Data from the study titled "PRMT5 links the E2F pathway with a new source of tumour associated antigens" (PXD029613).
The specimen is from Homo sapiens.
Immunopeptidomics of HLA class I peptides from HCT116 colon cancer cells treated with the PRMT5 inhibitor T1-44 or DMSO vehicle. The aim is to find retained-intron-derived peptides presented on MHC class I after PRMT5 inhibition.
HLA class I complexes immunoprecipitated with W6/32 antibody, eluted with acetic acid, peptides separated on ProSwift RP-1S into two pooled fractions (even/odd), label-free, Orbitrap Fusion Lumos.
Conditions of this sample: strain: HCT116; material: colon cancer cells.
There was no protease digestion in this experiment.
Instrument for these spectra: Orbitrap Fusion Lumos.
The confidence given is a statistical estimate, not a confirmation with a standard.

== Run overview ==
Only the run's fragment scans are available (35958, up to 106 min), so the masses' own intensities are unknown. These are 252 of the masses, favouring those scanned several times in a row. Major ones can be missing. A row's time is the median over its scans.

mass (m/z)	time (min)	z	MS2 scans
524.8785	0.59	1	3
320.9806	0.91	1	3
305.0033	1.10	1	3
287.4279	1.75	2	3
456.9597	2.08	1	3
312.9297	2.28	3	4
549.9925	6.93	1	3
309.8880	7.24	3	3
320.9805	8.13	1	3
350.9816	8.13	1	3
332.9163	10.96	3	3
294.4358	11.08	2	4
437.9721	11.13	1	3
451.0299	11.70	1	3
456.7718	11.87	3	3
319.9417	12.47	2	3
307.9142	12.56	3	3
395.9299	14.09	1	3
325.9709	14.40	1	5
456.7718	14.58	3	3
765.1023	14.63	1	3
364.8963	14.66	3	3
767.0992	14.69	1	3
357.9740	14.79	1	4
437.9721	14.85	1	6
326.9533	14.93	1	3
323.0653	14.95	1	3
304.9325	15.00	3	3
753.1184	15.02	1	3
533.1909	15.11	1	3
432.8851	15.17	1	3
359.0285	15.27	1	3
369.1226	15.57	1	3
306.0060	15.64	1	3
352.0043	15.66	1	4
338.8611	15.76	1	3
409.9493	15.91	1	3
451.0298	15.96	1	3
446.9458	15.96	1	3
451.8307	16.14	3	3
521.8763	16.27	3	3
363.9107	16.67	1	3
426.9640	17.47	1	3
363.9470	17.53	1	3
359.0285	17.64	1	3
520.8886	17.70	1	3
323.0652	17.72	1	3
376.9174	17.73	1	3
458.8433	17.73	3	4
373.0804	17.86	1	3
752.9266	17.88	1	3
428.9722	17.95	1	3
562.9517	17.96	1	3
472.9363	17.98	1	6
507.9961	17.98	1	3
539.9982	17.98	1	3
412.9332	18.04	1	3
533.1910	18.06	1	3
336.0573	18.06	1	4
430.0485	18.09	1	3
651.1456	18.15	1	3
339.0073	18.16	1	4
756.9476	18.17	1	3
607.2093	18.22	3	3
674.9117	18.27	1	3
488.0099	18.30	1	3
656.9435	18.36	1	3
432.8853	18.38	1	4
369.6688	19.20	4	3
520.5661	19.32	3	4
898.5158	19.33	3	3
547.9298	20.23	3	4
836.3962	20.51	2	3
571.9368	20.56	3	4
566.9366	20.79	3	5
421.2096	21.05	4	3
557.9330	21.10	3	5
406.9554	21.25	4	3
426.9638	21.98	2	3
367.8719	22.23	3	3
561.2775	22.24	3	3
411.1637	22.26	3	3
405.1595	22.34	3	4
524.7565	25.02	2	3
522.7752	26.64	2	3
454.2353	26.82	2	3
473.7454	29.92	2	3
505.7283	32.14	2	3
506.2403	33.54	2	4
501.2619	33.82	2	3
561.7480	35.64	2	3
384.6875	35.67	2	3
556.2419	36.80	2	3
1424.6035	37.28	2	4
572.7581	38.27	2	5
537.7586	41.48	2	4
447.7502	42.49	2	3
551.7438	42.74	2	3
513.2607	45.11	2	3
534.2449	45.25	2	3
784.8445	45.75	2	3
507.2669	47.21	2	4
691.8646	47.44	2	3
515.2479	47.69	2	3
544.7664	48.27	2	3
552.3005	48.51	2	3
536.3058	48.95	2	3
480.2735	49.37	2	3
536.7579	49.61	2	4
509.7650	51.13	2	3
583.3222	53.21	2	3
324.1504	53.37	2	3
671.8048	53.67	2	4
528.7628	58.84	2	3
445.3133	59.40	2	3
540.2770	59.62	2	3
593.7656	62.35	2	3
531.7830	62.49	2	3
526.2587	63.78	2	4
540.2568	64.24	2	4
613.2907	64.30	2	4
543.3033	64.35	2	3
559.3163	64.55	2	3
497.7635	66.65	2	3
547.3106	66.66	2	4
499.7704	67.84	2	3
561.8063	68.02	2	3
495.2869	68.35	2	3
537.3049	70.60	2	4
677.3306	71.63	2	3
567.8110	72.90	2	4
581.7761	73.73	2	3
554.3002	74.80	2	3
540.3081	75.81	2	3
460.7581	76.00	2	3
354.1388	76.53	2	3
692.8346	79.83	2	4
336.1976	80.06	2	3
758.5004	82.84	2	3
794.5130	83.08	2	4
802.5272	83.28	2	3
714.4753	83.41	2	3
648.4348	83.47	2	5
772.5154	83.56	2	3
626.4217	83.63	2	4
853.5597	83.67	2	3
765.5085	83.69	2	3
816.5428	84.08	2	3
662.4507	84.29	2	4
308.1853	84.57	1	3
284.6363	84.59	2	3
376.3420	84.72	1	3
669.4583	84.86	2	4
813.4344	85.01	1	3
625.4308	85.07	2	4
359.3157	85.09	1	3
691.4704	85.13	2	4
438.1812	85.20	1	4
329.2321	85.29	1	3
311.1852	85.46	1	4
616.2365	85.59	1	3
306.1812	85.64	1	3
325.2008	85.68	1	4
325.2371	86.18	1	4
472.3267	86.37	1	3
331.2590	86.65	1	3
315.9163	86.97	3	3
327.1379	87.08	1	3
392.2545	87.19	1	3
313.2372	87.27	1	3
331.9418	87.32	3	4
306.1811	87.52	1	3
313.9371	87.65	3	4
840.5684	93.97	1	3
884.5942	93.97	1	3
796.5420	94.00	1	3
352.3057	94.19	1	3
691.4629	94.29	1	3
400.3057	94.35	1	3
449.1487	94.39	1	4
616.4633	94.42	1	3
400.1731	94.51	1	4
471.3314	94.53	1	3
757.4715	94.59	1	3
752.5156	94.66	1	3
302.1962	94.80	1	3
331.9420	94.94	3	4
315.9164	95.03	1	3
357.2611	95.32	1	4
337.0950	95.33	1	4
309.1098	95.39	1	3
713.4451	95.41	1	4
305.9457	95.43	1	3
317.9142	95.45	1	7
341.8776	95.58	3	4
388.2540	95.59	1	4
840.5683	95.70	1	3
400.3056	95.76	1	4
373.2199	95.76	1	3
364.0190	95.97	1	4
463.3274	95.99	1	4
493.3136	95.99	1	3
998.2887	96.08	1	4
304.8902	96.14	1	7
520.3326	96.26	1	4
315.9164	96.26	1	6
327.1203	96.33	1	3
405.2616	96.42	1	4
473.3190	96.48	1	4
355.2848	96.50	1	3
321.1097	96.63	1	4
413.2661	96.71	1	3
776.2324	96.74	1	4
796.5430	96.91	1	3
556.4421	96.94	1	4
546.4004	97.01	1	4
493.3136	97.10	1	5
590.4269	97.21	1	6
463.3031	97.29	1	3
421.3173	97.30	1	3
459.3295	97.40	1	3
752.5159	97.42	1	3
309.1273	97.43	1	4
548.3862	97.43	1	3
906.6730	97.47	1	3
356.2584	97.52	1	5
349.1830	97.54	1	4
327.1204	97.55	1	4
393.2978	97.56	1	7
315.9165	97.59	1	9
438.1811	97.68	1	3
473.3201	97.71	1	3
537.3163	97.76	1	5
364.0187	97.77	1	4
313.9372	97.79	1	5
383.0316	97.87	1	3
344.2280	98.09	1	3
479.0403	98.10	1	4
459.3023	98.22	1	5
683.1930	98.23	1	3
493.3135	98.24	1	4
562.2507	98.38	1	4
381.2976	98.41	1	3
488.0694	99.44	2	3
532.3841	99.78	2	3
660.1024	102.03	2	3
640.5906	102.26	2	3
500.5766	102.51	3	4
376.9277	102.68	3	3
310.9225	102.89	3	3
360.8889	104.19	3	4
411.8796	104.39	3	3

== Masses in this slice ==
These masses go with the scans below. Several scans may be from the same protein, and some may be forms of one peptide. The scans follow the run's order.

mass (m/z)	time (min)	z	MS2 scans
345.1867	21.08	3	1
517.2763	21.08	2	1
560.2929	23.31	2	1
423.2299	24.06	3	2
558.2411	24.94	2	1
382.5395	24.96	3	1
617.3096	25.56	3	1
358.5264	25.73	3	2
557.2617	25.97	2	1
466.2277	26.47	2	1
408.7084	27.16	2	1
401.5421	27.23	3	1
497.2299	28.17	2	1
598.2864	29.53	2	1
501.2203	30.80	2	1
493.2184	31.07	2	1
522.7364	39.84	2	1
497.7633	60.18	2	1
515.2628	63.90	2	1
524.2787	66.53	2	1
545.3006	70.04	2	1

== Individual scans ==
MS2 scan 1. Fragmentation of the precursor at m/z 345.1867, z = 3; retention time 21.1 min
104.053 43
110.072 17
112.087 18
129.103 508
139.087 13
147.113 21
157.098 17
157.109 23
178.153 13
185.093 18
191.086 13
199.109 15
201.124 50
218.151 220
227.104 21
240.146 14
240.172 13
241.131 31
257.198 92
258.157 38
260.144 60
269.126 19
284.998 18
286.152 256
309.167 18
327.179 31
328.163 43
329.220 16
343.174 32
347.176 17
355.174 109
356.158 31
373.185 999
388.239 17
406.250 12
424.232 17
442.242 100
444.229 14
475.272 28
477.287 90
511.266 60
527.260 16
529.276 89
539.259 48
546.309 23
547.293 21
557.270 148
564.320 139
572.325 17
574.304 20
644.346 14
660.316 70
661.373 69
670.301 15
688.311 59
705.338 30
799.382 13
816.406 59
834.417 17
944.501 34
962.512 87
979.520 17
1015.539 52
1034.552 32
Rank 1: RESPSMKKA 99%
Fragment assignments:
104.053 → Imm-M
112.087 → Imm-R-NH3
157.098 → int(SP-CO)
185.093 → int(SP)
201.124 → y2-NH3
218.151 → y2
257.198 → int(KK)
258.157 → a2
260.144 → int(MK)
269.126 → b2-NH3
286.152 → b2
329.220 → y3-NH3
347.176 → int(SMK)
355.174 → b3-H2O
356.158 → b3-NH3
373.185 → b3
388.239 → int(MKK)
444.229 → int(PSMK)
475.272 → int(SMKK)
477.287 → y4
529.276 → a5
539.259 → b5-H2O
546.309 → y5-H2O
547.293 → y5-NH3
557.270 → b5
564.320 → y5
572.325 → int(PSMKK)
644.346 → y6-NH3
660.316 → a6
661.373 → y6
670.301 → b6-H2O
688.311 → b6
799.382 → b7-NH3
816.406 → b7
944.501 → b8

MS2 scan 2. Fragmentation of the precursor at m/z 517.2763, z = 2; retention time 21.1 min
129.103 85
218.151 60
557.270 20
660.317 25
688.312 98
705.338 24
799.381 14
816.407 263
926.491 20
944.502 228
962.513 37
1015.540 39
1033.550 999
Same neutral mass as scan 1, at another charge and at about the same time. The peaks in common include that scan's b5, b6, b7, b8 and y2.
Rank 1: RESPSMKKA 99%
Fragment assignments:
218.151 → y2
557.270 → b5
660.317 → a6
688.312 → b6
799.381 → b7-NH3
816.407 → b7
926.491 → b8-H2O
944.502 → b8
1033.550 → prec

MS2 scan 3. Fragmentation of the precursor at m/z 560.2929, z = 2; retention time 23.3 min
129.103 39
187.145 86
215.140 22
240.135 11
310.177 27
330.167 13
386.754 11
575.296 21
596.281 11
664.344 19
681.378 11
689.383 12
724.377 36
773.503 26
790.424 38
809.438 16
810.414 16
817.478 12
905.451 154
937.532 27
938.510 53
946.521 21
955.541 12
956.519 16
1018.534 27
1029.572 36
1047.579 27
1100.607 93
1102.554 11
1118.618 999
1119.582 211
Rank 1: TLDSKHQKY 99%
Fragment assignments:
187.145 → a2
215.140 → b2
310.177 → y2
330.167 → b3
575.296 → y4
664.344 → b6-H2O
790.424 → y6
810.414 → b7
905.451 → y7
938.510 → b8
1018.534 → y8
1119.582 → prec

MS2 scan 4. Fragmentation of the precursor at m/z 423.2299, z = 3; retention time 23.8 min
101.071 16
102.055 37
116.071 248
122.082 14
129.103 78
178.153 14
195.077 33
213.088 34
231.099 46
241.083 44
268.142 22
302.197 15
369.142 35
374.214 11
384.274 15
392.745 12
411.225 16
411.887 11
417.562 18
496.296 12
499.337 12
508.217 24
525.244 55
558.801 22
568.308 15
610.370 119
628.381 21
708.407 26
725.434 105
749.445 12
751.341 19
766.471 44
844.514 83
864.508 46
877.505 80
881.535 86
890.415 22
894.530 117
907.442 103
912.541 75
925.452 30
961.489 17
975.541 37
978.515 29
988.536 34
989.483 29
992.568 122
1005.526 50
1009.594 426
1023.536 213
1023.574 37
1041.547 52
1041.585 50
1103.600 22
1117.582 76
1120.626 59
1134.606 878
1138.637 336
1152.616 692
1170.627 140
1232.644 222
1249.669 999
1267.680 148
Rank 1: EEQRPERVKP 99%
Fragment assignments:
101.071 → Imm-Q
102.055 → a1
116.071 → y1
231.099 → a2
241.083 → b2-H2O
369.142 → b3-H2O
384.274 → int(RVK)
496.296 → y8-H2O 2+
499.337 → y4
525.244 → b4-H2O
610.370 → y5-H2O
628.381 → y5
708.407 → y6-NH3
725.434 → y6
751.341 → b6-H2O
864.508 → y7-NH3
881.535 → y7
907.442 → b7-H2O
925.452 → b7
992.568 → y8-NH3
1009.594 → y8
1120.626 → y9-H2O
1134.606 → b9-H2O
1138.637 → y9
1152.616 → b9
1267.680 → prec

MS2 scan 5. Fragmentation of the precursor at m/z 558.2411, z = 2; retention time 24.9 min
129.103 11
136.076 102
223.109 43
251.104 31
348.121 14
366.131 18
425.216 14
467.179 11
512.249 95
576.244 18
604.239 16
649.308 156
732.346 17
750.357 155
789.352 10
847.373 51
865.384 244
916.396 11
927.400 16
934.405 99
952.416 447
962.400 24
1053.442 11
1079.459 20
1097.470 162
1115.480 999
Rank 1: STHAPTHSDY 80%; QAMWSKDSY 5%
The evidence is split between these peptides.
Fragment assignments (best match):
136.076 → Imm-Y
366.131 → y3-H2O
604.239 → y5-H2O
732.346 → b7
916.396 → b9-H2O
927.400 → y8
934.405 → b9
1115.480 → prec

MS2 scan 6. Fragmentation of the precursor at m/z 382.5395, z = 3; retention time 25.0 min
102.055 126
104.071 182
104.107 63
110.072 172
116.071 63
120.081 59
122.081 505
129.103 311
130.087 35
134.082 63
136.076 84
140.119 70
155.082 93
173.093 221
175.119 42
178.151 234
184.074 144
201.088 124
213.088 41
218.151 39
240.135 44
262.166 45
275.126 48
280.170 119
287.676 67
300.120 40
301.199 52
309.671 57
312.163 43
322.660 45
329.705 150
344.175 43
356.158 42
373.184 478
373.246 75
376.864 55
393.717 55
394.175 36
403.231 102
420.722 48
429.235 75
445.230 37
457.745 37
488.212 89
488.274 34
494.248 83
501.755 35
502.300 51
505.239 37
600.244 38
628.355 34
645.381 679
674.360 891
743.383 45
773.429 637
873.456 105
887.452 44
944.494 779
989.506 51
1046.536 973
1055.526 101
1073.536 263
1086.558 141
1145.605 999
Rank 1: RTDDRVERV 99%
Fragment assignments:
102.055 → Imm-E
322.660 → b5 2+
329.705 → y5 2+
356.158 → b3-NH3
373.184 → b3
376.864 → prec-NH3 3+
403.231 → y3
488.212 → b4
502.300 → y4
743.383 → b6
773.429 → y6
989.506 → y8
1145.605 → prec

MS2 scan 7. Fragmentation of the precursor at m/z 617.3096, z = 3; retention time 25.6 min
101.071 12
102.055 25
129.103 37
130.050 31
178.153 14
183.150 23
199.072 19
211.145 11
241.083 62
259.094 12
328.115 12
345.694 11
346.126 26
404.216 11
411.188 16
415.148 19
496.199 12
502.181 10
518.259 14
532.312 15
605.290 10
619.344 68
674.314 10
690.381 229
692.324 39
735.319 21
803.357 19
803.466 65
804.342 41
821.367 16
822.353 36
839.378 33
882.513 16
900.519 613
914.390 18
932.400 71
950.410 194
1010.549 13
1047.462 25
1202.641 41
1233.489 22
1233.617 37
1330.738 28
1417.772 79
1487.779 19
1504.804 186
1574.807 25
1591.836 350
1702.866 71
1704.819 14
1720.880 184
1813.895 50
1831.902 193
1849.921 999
Rank 1: [Acetyl]-SESSSKSSQPLASKQEK 99%
Fragment assignments:
101.071 → Imm-Q
102.055 → a1
129.103 → y1-H2O
130.050 → b1
183.150 → int(PL-CO)
211.145 → int(PL)
241.083 → b2-H2O
259.094 → b2
328.115 → b3-H2O
345.694 → y6 2+
346.126 → b3
404.216 → y3
415.148 → b4-H2O
502.181 → b5-H2O
532.312 → y4
619.344 → y5
690.381 → y6
735.319 → b7
803.466 → y7
804.342 → b8-H2O
822.353 → b8
882.513 → y8-H2O
900.519 → y8
932.400 → b9-H2O
950.410 → b9
1047.462 → b10
1202.641 → y11
1330.738 → y12
1417.772 → y13
1487.779 → y14-NH3
1504.804 → y14
1574.807 → y15-NH3
1591.836 → y15
1702.866 → y16-H2O
1720.880 → y16
1849.921 → prec

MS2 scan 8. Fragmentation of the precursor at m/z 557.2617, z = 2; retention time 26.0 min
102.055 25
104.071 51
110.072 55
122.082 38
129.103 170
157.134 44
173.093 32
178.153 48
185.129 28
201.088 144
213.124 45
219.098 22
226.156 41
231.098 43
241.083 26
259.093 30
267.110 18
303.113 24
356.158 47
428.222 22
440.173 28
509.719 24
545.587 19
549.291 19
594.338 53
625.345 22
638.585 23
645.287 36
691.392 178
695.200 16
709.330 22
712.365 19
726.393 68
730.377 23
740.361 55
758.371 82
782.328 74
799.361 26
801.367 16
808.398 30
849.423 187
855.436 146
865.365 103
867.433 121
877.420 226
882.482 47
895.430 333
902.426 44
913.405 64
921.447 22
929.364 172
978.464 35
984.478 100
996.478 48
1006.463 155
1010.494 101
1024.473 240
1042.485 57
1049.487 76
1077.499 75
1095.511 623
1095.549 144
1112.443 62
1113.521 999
Rank 1: EEETRIHEA 99%
Fragment assignments:
102.055 → a1
110.072 → Imm-H
201.088 → y2-H2O
219.098 → y2
231.098 → a2
241.083 → b2-H2O
259.093 → b2
356.158 → y3
428.222 → y7 2+
625.345 → y5
645.287 → b5
726.393 → y6
730.377 → a6
740.361 → b6-H2O
758.371 → b6
855.436 → y7
867.433 → a7
877.420 → b7-H2O
895.430 → b7
984.478 → y8
996.478 → a8
1006.463 → b8-H2O
1024.473 → b8
1113.521 → prec

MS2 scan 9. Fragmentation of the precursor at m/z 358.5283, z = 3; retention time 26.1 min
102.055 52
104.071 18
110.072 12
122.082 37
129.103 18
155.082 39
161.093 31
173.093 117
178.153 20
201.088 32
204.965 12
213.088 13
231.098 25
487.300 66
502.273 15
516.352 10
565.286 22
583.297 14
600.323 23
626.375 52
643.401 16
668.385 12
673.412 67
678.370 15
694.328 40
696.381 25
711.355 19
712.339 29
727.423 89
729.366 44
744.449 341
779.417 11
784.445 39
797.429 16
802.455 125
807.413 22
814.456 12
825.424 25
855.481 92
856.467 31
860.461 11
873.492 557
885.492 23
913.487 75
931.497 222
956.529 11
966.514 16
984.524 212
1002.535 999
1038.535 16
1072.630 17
Rank 1: AEETRGRLAA 99%
Fragment assignments:
102.055 → Imm-E
161.093 → y2
173.093 → a2
201.088 → b2
213.088 → int(ET-H2O)
231.098 → int(ET)
487.300 → y5
626.375 → y6-NH3
643.401 → y6
727.423 → y7-NH3
744.449 → y7
855.481 → y8-H2O
856.467 → y8-NH3
873.492 → y8
885.492 → a8
913.487 → b8
956.529 → a9
966.514 → b9-H2O
984.524 → b9
1002.535 → y9

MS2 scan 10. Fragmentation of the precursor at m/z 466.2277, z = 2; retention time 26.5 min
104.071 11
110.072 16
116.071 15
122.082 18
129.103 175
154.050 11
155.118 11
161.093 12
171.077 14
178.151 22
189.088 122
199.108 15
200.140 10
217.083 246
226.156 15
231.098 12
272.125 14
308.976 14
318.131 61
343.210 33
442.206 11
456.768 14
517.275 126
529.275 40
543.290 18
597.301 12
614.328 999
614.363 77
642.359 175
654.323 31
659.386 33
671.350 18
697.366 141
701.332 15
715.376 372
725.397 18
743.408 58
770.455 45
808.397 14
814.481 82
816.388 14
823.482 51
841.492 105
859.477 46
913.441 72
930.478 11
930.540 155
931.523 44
Rank 1: SETARPSSP 99%
Fragment assignments:
116.071 → y1
189.088 → a2
217.083 → b2
231.098 → int(ET)
272.125 → y3-H2O
318.131 → b3
543.290 → y5
597.301 → y6-NH3
614.328 → y6
697.366 → y7-H2O
715.376 → y7
816.388 → b8

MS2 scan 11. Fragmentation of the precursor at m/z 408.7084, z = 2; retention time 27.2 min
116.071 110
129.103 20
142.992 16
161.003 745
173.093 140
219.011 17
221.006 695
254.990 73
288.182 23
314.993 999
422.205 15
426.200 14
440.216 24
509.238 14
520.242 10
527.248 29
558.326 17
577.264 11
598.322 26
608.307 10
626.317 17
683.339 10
Rank 1: EEKASVGP 90%
Fragment assignments:
116.071 → y1
173.093 → y2
440.216 → b4-H2O
527.248 → b5-H2O
558.326 → y6
626.317 → b6-H2O
683.339 → b7-H2O

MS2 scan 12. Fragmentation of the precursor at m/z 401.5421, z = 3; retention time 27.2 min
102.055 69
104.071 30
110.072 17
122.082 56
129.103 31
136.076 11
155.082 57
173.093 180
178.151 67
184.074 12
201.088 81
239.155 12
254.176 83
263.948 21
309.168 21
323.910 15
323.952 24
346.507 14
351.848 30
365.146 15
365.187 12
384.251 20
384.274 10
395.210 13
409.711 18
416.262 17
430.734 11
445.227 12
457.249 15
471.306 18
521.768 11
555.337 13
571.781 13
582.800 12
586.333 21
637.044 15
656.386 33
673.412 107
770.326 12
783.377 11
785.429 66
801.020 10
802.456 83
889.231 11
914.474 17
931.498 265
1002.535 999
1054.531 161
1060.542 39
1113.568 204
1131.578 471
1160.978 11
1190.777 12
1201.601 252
Rank 1: AEAEETRGRLA 99%
Fragment assignments:
102.055 → Imm-E
173.093 → a2
201.088 → b2
416.262 → y4
457.249 → y8-H2O 2+
555.337 → y5-NH3
656.386 → y6-NH3
673.412 → y6
770.326 → b7-NH3
785.429 → y7-NH3
802.456 → y7
914.474 → y8-NH3
931.498 → y8
1002.535 → y9
1113.568 → b10
1131.578 → y10

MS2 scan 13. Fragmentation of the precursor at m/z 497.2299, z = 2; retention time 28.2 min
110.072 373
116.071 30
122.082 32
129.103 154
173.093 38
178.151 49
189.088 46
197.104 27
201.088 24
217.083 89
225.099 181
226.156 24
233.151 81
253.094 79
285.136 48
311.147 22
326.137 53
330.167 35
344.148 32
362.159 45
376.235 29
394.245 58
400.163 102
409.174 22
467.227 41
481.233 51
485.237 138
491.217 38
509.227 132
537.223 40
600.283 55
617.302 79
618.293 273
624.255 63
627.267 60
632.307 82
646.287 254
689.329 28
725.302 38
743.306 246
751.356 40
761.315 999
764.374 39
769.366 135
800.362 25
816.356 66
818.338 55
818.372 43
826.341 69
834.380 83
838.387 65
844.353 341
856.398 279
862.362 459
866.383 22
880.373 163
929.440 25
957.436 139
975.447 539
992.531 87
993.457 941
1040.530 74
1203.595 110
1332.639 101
Rank 1: HSHFHDTL 99%
Fragment assignments:
110.072 → Imm-H
189.088 → int(DT-CO)
197.104 → a2
217.083 → int(DT)
225.099 → b2
233.151 → y2
253.094 → int(HD)
285.136 → int(HF)
330.167 → y3-H2O
344.148 → b3-H2O
362.159 → b3
400.163 → int(FHD)
467.227 → y4-H2O
481.233 → a4
485.237 → y4
491.217 → b4-H2O
509.227 → b4
537.223 → int(HFHD)
618.293 → a5
632.307 → y5
646.287 → b5
743.306 → b6-H2O
751.356 → y6-H2O
761.315 → b6
769.366 → y6
838.387 → y7-H2O
844.353 → b7-H2O
856.398 → y7
862.362 → b7
993.457 → prec

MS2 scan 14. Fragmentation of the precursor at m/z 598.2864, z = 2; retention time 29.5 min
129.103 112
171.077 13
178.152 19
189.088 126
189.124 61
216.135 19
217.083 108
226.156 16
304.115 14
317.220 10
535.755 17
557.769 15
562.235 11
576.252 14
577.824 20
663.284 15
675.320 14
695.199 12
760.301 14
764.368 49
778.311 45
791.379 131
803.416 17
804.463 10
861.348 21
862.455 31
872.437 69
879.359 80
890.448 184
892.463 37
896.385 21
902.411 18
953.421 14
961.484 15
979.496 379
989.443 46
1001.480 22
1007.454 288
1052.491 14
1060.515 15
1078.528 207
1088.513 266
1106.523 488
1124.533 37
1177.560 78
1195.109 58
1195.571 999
Rank 1: unknown

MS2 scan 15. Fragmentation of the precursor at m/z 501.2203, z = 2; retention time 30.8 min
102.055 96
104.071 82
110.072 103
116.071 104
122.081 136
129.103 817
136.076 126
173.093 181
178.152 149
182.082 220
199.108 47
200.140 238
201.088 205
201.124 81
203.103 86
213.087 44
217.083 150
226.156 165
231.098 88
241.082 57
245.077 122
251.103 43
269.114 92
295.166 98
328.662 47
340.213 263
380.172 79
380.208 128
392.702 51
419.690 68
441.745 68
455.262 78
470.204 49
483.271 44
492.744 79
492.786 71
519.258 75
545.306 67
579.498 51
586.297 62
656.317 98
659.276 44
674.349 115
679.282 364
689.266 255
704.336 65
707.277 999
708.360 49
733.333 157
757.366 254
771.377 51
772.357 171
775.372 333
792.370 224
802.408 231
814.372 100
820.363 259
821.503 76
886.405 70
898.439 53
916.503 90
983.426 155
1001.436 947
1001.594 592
Rank 1: DETHSHIY 99%
Fragment assignments:
102.055 → Imm-E
110.072 → Imm-H
136.076 → Imm-Y
182.082 → y1
217.083 → a2
245.077 → b2
295.166 → y2
328.662 → y5 2+
519.258 → y4
656.317 → y5
679.282 → a6
689.266 → b6-H2O
707.277 → b6
757.366 → y6
792.370 → a7
820.363 → b7
886.405 → y7
1001.436 → prec

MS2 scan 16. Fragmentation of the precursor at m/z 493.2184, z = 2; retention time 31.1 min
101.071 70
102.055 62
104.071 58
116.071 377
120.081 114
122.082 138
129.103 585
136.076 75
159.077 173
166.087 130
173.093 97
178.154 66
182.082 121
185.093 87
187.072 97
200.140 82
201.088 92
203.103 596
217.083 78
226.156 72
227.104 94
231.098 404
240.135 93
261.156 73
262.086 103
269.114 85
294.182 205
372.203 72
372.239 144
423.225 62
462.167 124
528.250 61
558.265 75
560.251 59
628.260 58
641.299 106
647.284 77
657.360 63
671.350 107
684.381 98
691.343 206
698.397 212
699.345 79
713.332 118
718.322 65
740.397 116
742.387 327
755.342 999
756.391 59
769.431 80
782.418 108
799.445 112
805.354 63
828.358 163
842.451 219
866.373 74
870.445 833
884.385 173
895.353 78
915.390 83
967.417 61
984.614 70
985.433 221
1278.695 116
Rank 1: TENM[Oxidation]AEKF 99%
Fragment assignments:
102.055 → Imm-E
120.081 → Imm-F
166.087 → y1
203.103 → a2
231.098 → b2
294.182 → y2
423.225 → y3
462.167 → int(ENM[Oxidation]A)
628.260 → b6-CH4SO
641.299 → y5
691.343 → y6-CH4SO
755.342 → y6
866.373 → y7-H2O
884.385 → y7
985.433 → prec

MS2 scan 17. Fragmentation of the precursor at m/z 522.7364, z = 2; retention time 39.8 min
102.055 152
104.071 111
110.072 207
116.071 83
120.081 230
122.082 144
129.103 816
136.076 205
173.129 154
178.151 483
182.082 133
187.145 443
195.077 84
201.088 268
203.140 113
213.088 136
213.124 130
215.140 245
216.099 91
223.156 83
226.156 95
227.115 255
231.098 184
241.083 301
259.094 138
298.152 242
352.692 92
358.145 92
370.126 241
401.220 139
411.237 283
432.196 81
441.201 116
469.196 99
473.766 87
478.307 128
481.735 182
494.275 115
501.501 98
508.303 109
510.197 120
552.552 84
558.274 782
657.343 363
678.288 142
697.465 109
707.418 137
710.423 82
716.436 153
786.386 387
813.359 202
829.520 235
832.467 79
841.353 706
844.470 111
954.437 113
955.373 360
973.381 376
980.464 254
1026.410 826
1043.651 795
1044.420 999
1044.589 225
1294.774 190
Rank 1: EEEVM[Oxidation]IAHA 99%
Fragment assignments:
102.055 → a1
110.072 → Imm-H
227.115 → y2
231.098 → a2
241.083 → b2-H2O
259.094 → b2
298.152 → y3
370.126 → b3-H2O
411.237 → y4
469.196 → b4-H2O
494.275 → y5-CH4SO
558.274 → y5
657.343 → y6
786.386 → y7

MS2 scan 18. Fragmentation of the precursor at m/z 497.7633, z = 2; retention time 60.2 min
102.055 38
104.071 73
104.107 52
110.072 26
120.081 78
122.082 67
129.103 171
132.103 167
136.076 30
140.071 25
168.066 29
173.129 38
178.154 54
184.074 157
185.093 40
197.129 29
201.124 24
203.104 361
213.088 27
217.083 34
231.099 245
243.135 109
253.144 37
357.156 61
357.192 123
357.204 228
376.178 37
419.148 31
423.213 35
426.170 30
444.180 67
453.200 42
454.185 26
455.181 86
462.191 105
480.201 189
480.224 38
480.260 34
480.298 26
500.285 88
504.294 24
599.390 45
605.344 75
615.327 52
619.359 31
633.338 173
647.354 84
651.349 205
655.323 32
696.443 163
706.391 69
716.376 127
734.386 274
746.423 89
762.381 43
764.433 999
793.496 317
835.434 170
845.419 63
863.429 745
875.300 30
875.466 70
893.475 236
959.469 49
Rank 1: TEIRFSEL 99%
Fragment assignments:
102.055 → Imm-E
120.081 → Imm-F
132.103 → y1
203.104 → a2
213.088 → b2-H2O
217.083 → int(SE)
231.099 → b2
243.135 → y2-H2O
423.213 → b7-H2O 2+
500.285 → b4
504.294 → int(IRFS)
619.359 → a5
633.338 → y5-H2O
647.354 → b5
651.349 → y5
706.391 → a6
716.376 → b6-H2O
734.386 → b6
746.423 → y6-H2O
764.433 → y6
835.434 → a7
845.419 → b7-H2O
863.429 → b7
875.466 → y7-H2O
893.475 → y7

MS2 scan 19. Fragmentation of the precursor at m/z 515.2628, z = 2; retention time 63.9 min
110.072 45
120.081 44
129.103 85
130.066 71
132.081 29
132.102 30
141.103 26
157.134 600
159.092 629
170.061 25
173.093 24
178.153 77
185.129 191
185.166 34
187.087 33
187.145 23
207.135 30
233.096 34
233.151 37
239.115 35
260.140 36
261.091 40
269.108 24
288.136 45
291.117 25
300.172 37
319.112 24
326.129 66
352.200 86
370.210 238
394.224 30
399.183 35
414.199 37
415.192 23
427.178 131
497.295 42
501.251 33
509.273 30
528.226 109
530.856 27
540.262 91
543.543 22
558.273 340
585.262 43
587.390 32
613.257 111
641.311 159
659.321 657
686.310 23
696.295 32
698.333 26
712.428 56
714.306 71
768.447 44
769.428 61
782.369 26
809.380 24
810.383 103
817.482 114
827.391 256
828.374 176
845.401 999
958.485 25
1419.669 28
Rank 1: ALWTGMHTI 99%
Fragment assignments:
110.072 → Imm-H
132.102 → y1
157.134 → a2
159.092 → Imm-W
185.129 → b2
233.151 → y2
239.115 → int(HT)
260.140 → int(WT-CO)
269.108 → int(MH)
288.136 → int(WT)
300.172 → int(LW)
326.129 → int(GMH)
352.200 → y3-H2O
370.210 → y3
414.199 → y7-H2O 2+
427.178 → int(TGMH)
501.251 → y4
540.262 → y5-H2O
558.273 → y5
641.311 → y6-H2O
659.321 → y6
827.391 → y7-H2O
845.401 → y7
958.485 → y8

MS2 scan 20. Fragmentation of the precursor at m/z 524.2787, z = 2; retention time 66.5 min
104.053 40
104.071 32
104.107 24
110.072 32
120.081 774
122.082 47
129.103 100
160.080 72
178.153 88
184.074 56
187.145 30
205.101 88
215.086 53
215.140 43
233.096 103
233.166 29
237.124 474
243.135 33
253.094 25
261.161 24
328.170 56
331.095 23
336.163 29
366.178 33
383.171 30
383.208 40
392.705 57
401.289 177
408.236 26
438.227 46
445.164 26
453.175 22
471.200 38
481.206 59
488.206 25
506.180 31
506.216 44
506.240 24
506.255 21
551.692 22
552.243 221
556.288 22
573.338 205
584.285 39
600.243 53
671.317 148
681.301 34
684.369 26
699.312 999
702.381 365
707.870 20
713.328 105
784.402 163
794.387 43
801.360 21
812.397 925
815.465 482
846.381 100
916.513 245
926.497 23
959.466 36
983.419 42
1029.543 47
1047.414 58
Rank 1: MTLEGDIRL 99%
Fragment assignments:
104.053 → Imm-M
205.101 → a2
215.086 → b2-H2O
233.096 → b2
328.170 → b3-H2O
401.289 → y3
408.236 → y7 2+
573.338 → y5
684.369 → y6-H2O
702.381 → y6
815.465 → y7
916.513 → y8

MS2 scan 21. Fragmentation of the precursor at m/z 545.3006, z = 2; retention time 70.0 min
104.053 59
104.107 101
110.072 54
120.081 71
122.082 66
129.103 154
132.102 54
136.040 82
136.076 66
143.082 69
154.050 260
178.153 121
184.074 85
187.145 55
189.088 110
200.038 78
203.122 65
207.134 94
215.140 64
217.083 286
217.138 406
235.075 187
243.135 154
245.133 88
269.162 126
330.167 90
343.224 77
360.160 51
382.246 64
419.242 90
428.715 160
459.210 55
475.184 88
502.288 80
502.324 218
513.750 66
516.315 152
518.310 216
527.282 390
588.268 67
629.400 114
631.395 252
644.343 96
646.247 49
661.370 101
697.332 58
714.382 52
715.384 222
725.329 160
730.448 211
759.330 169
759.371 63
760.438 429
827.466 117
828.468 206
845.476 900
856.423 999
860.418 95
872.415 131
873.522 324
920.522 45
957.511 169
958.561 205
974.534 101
Rank 1: SEIELVFRP 98%
Fragment assignments:
120.081 → Imm-F
189.088 → a2
217.083 → b2
330.167 → b3
419.242 → y3
459.210 → b4
518.310 → y4
631.395 → y5
760.438 → y6
873.522 → y7
957.511 → b8-NH3
974.534 → b8

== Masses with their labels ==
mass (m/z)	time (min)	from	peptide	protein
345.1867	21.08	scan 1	RESPSMKKA	COMMD10
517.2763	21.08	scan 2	RESPSMKKA	COMMD10
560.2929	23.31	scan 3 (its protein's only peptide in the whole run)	TLDSKHQKY	CEP350 (rests on one peptide)
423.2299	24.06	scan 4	EEQRPERVKP	TPT1
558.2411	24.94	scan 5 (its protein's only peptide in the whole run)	STHAPTHSDY (uncertain)	PARP2, if the peptide is right (rests on one peptide)
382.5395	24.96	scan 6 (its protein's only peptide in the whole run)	RTDDRVERV	MGST1 (rests on one peptide)
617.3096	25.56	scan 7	[Acetyl]-SESSSKSSQPLASKQEK	HMGA1
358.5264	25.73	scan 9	AEETRGRLAA	MYH14
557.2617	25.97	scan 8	EEETRIHEA	MYH14
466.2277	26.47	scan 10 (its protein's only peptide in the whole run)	SETARPSSP	ZBED4 (rests on one peptide)
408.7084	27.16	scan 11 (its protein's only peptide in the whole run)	EEKASVGP	SERP1 (rests on one peptide)
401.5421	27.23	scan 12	AEAEETRGRLA	MYH14
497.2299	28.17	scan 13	HSHFHDTL	SLC39A6
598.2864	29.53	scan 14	not assigned	-
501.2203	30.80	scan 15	DETHSHIY	MAPK6
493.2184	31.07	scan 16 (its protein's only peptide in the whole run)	TENM[Oxidation]AEKF	VPS37B (rests on one peptide)
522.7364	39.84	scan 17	EEEVM[Oxidation]IAHA	SLC39A6
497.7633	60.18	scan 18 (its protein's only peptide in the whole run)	TEIRFSEL	AAR2 (rests on one peptide)
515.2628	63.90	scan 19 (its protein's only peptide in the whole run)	ALWTGMHTI	ANKFY1 (rests on one peptide)
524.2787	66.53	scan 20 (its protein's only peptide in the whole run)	MTLEGDIRL	STK10 (rests on one peptide)
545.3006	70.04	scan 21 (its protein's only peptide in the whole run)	SEIELVFRP	RNF2 (rests on one peptide)

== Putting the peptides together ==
- Scans 8, 9 and 12: 3 peptides of Myosin-14 (MYH14, Q7Z406). These scans cover residues 921-932 and 1201-1209 of its 1995 residues.
- Scans 13 and 17: 2 peptides of Zinc transporter ZIP6 (SLC39A6, Q13433). These scans cover residues 514-522 and 541-548 of its 755 residues.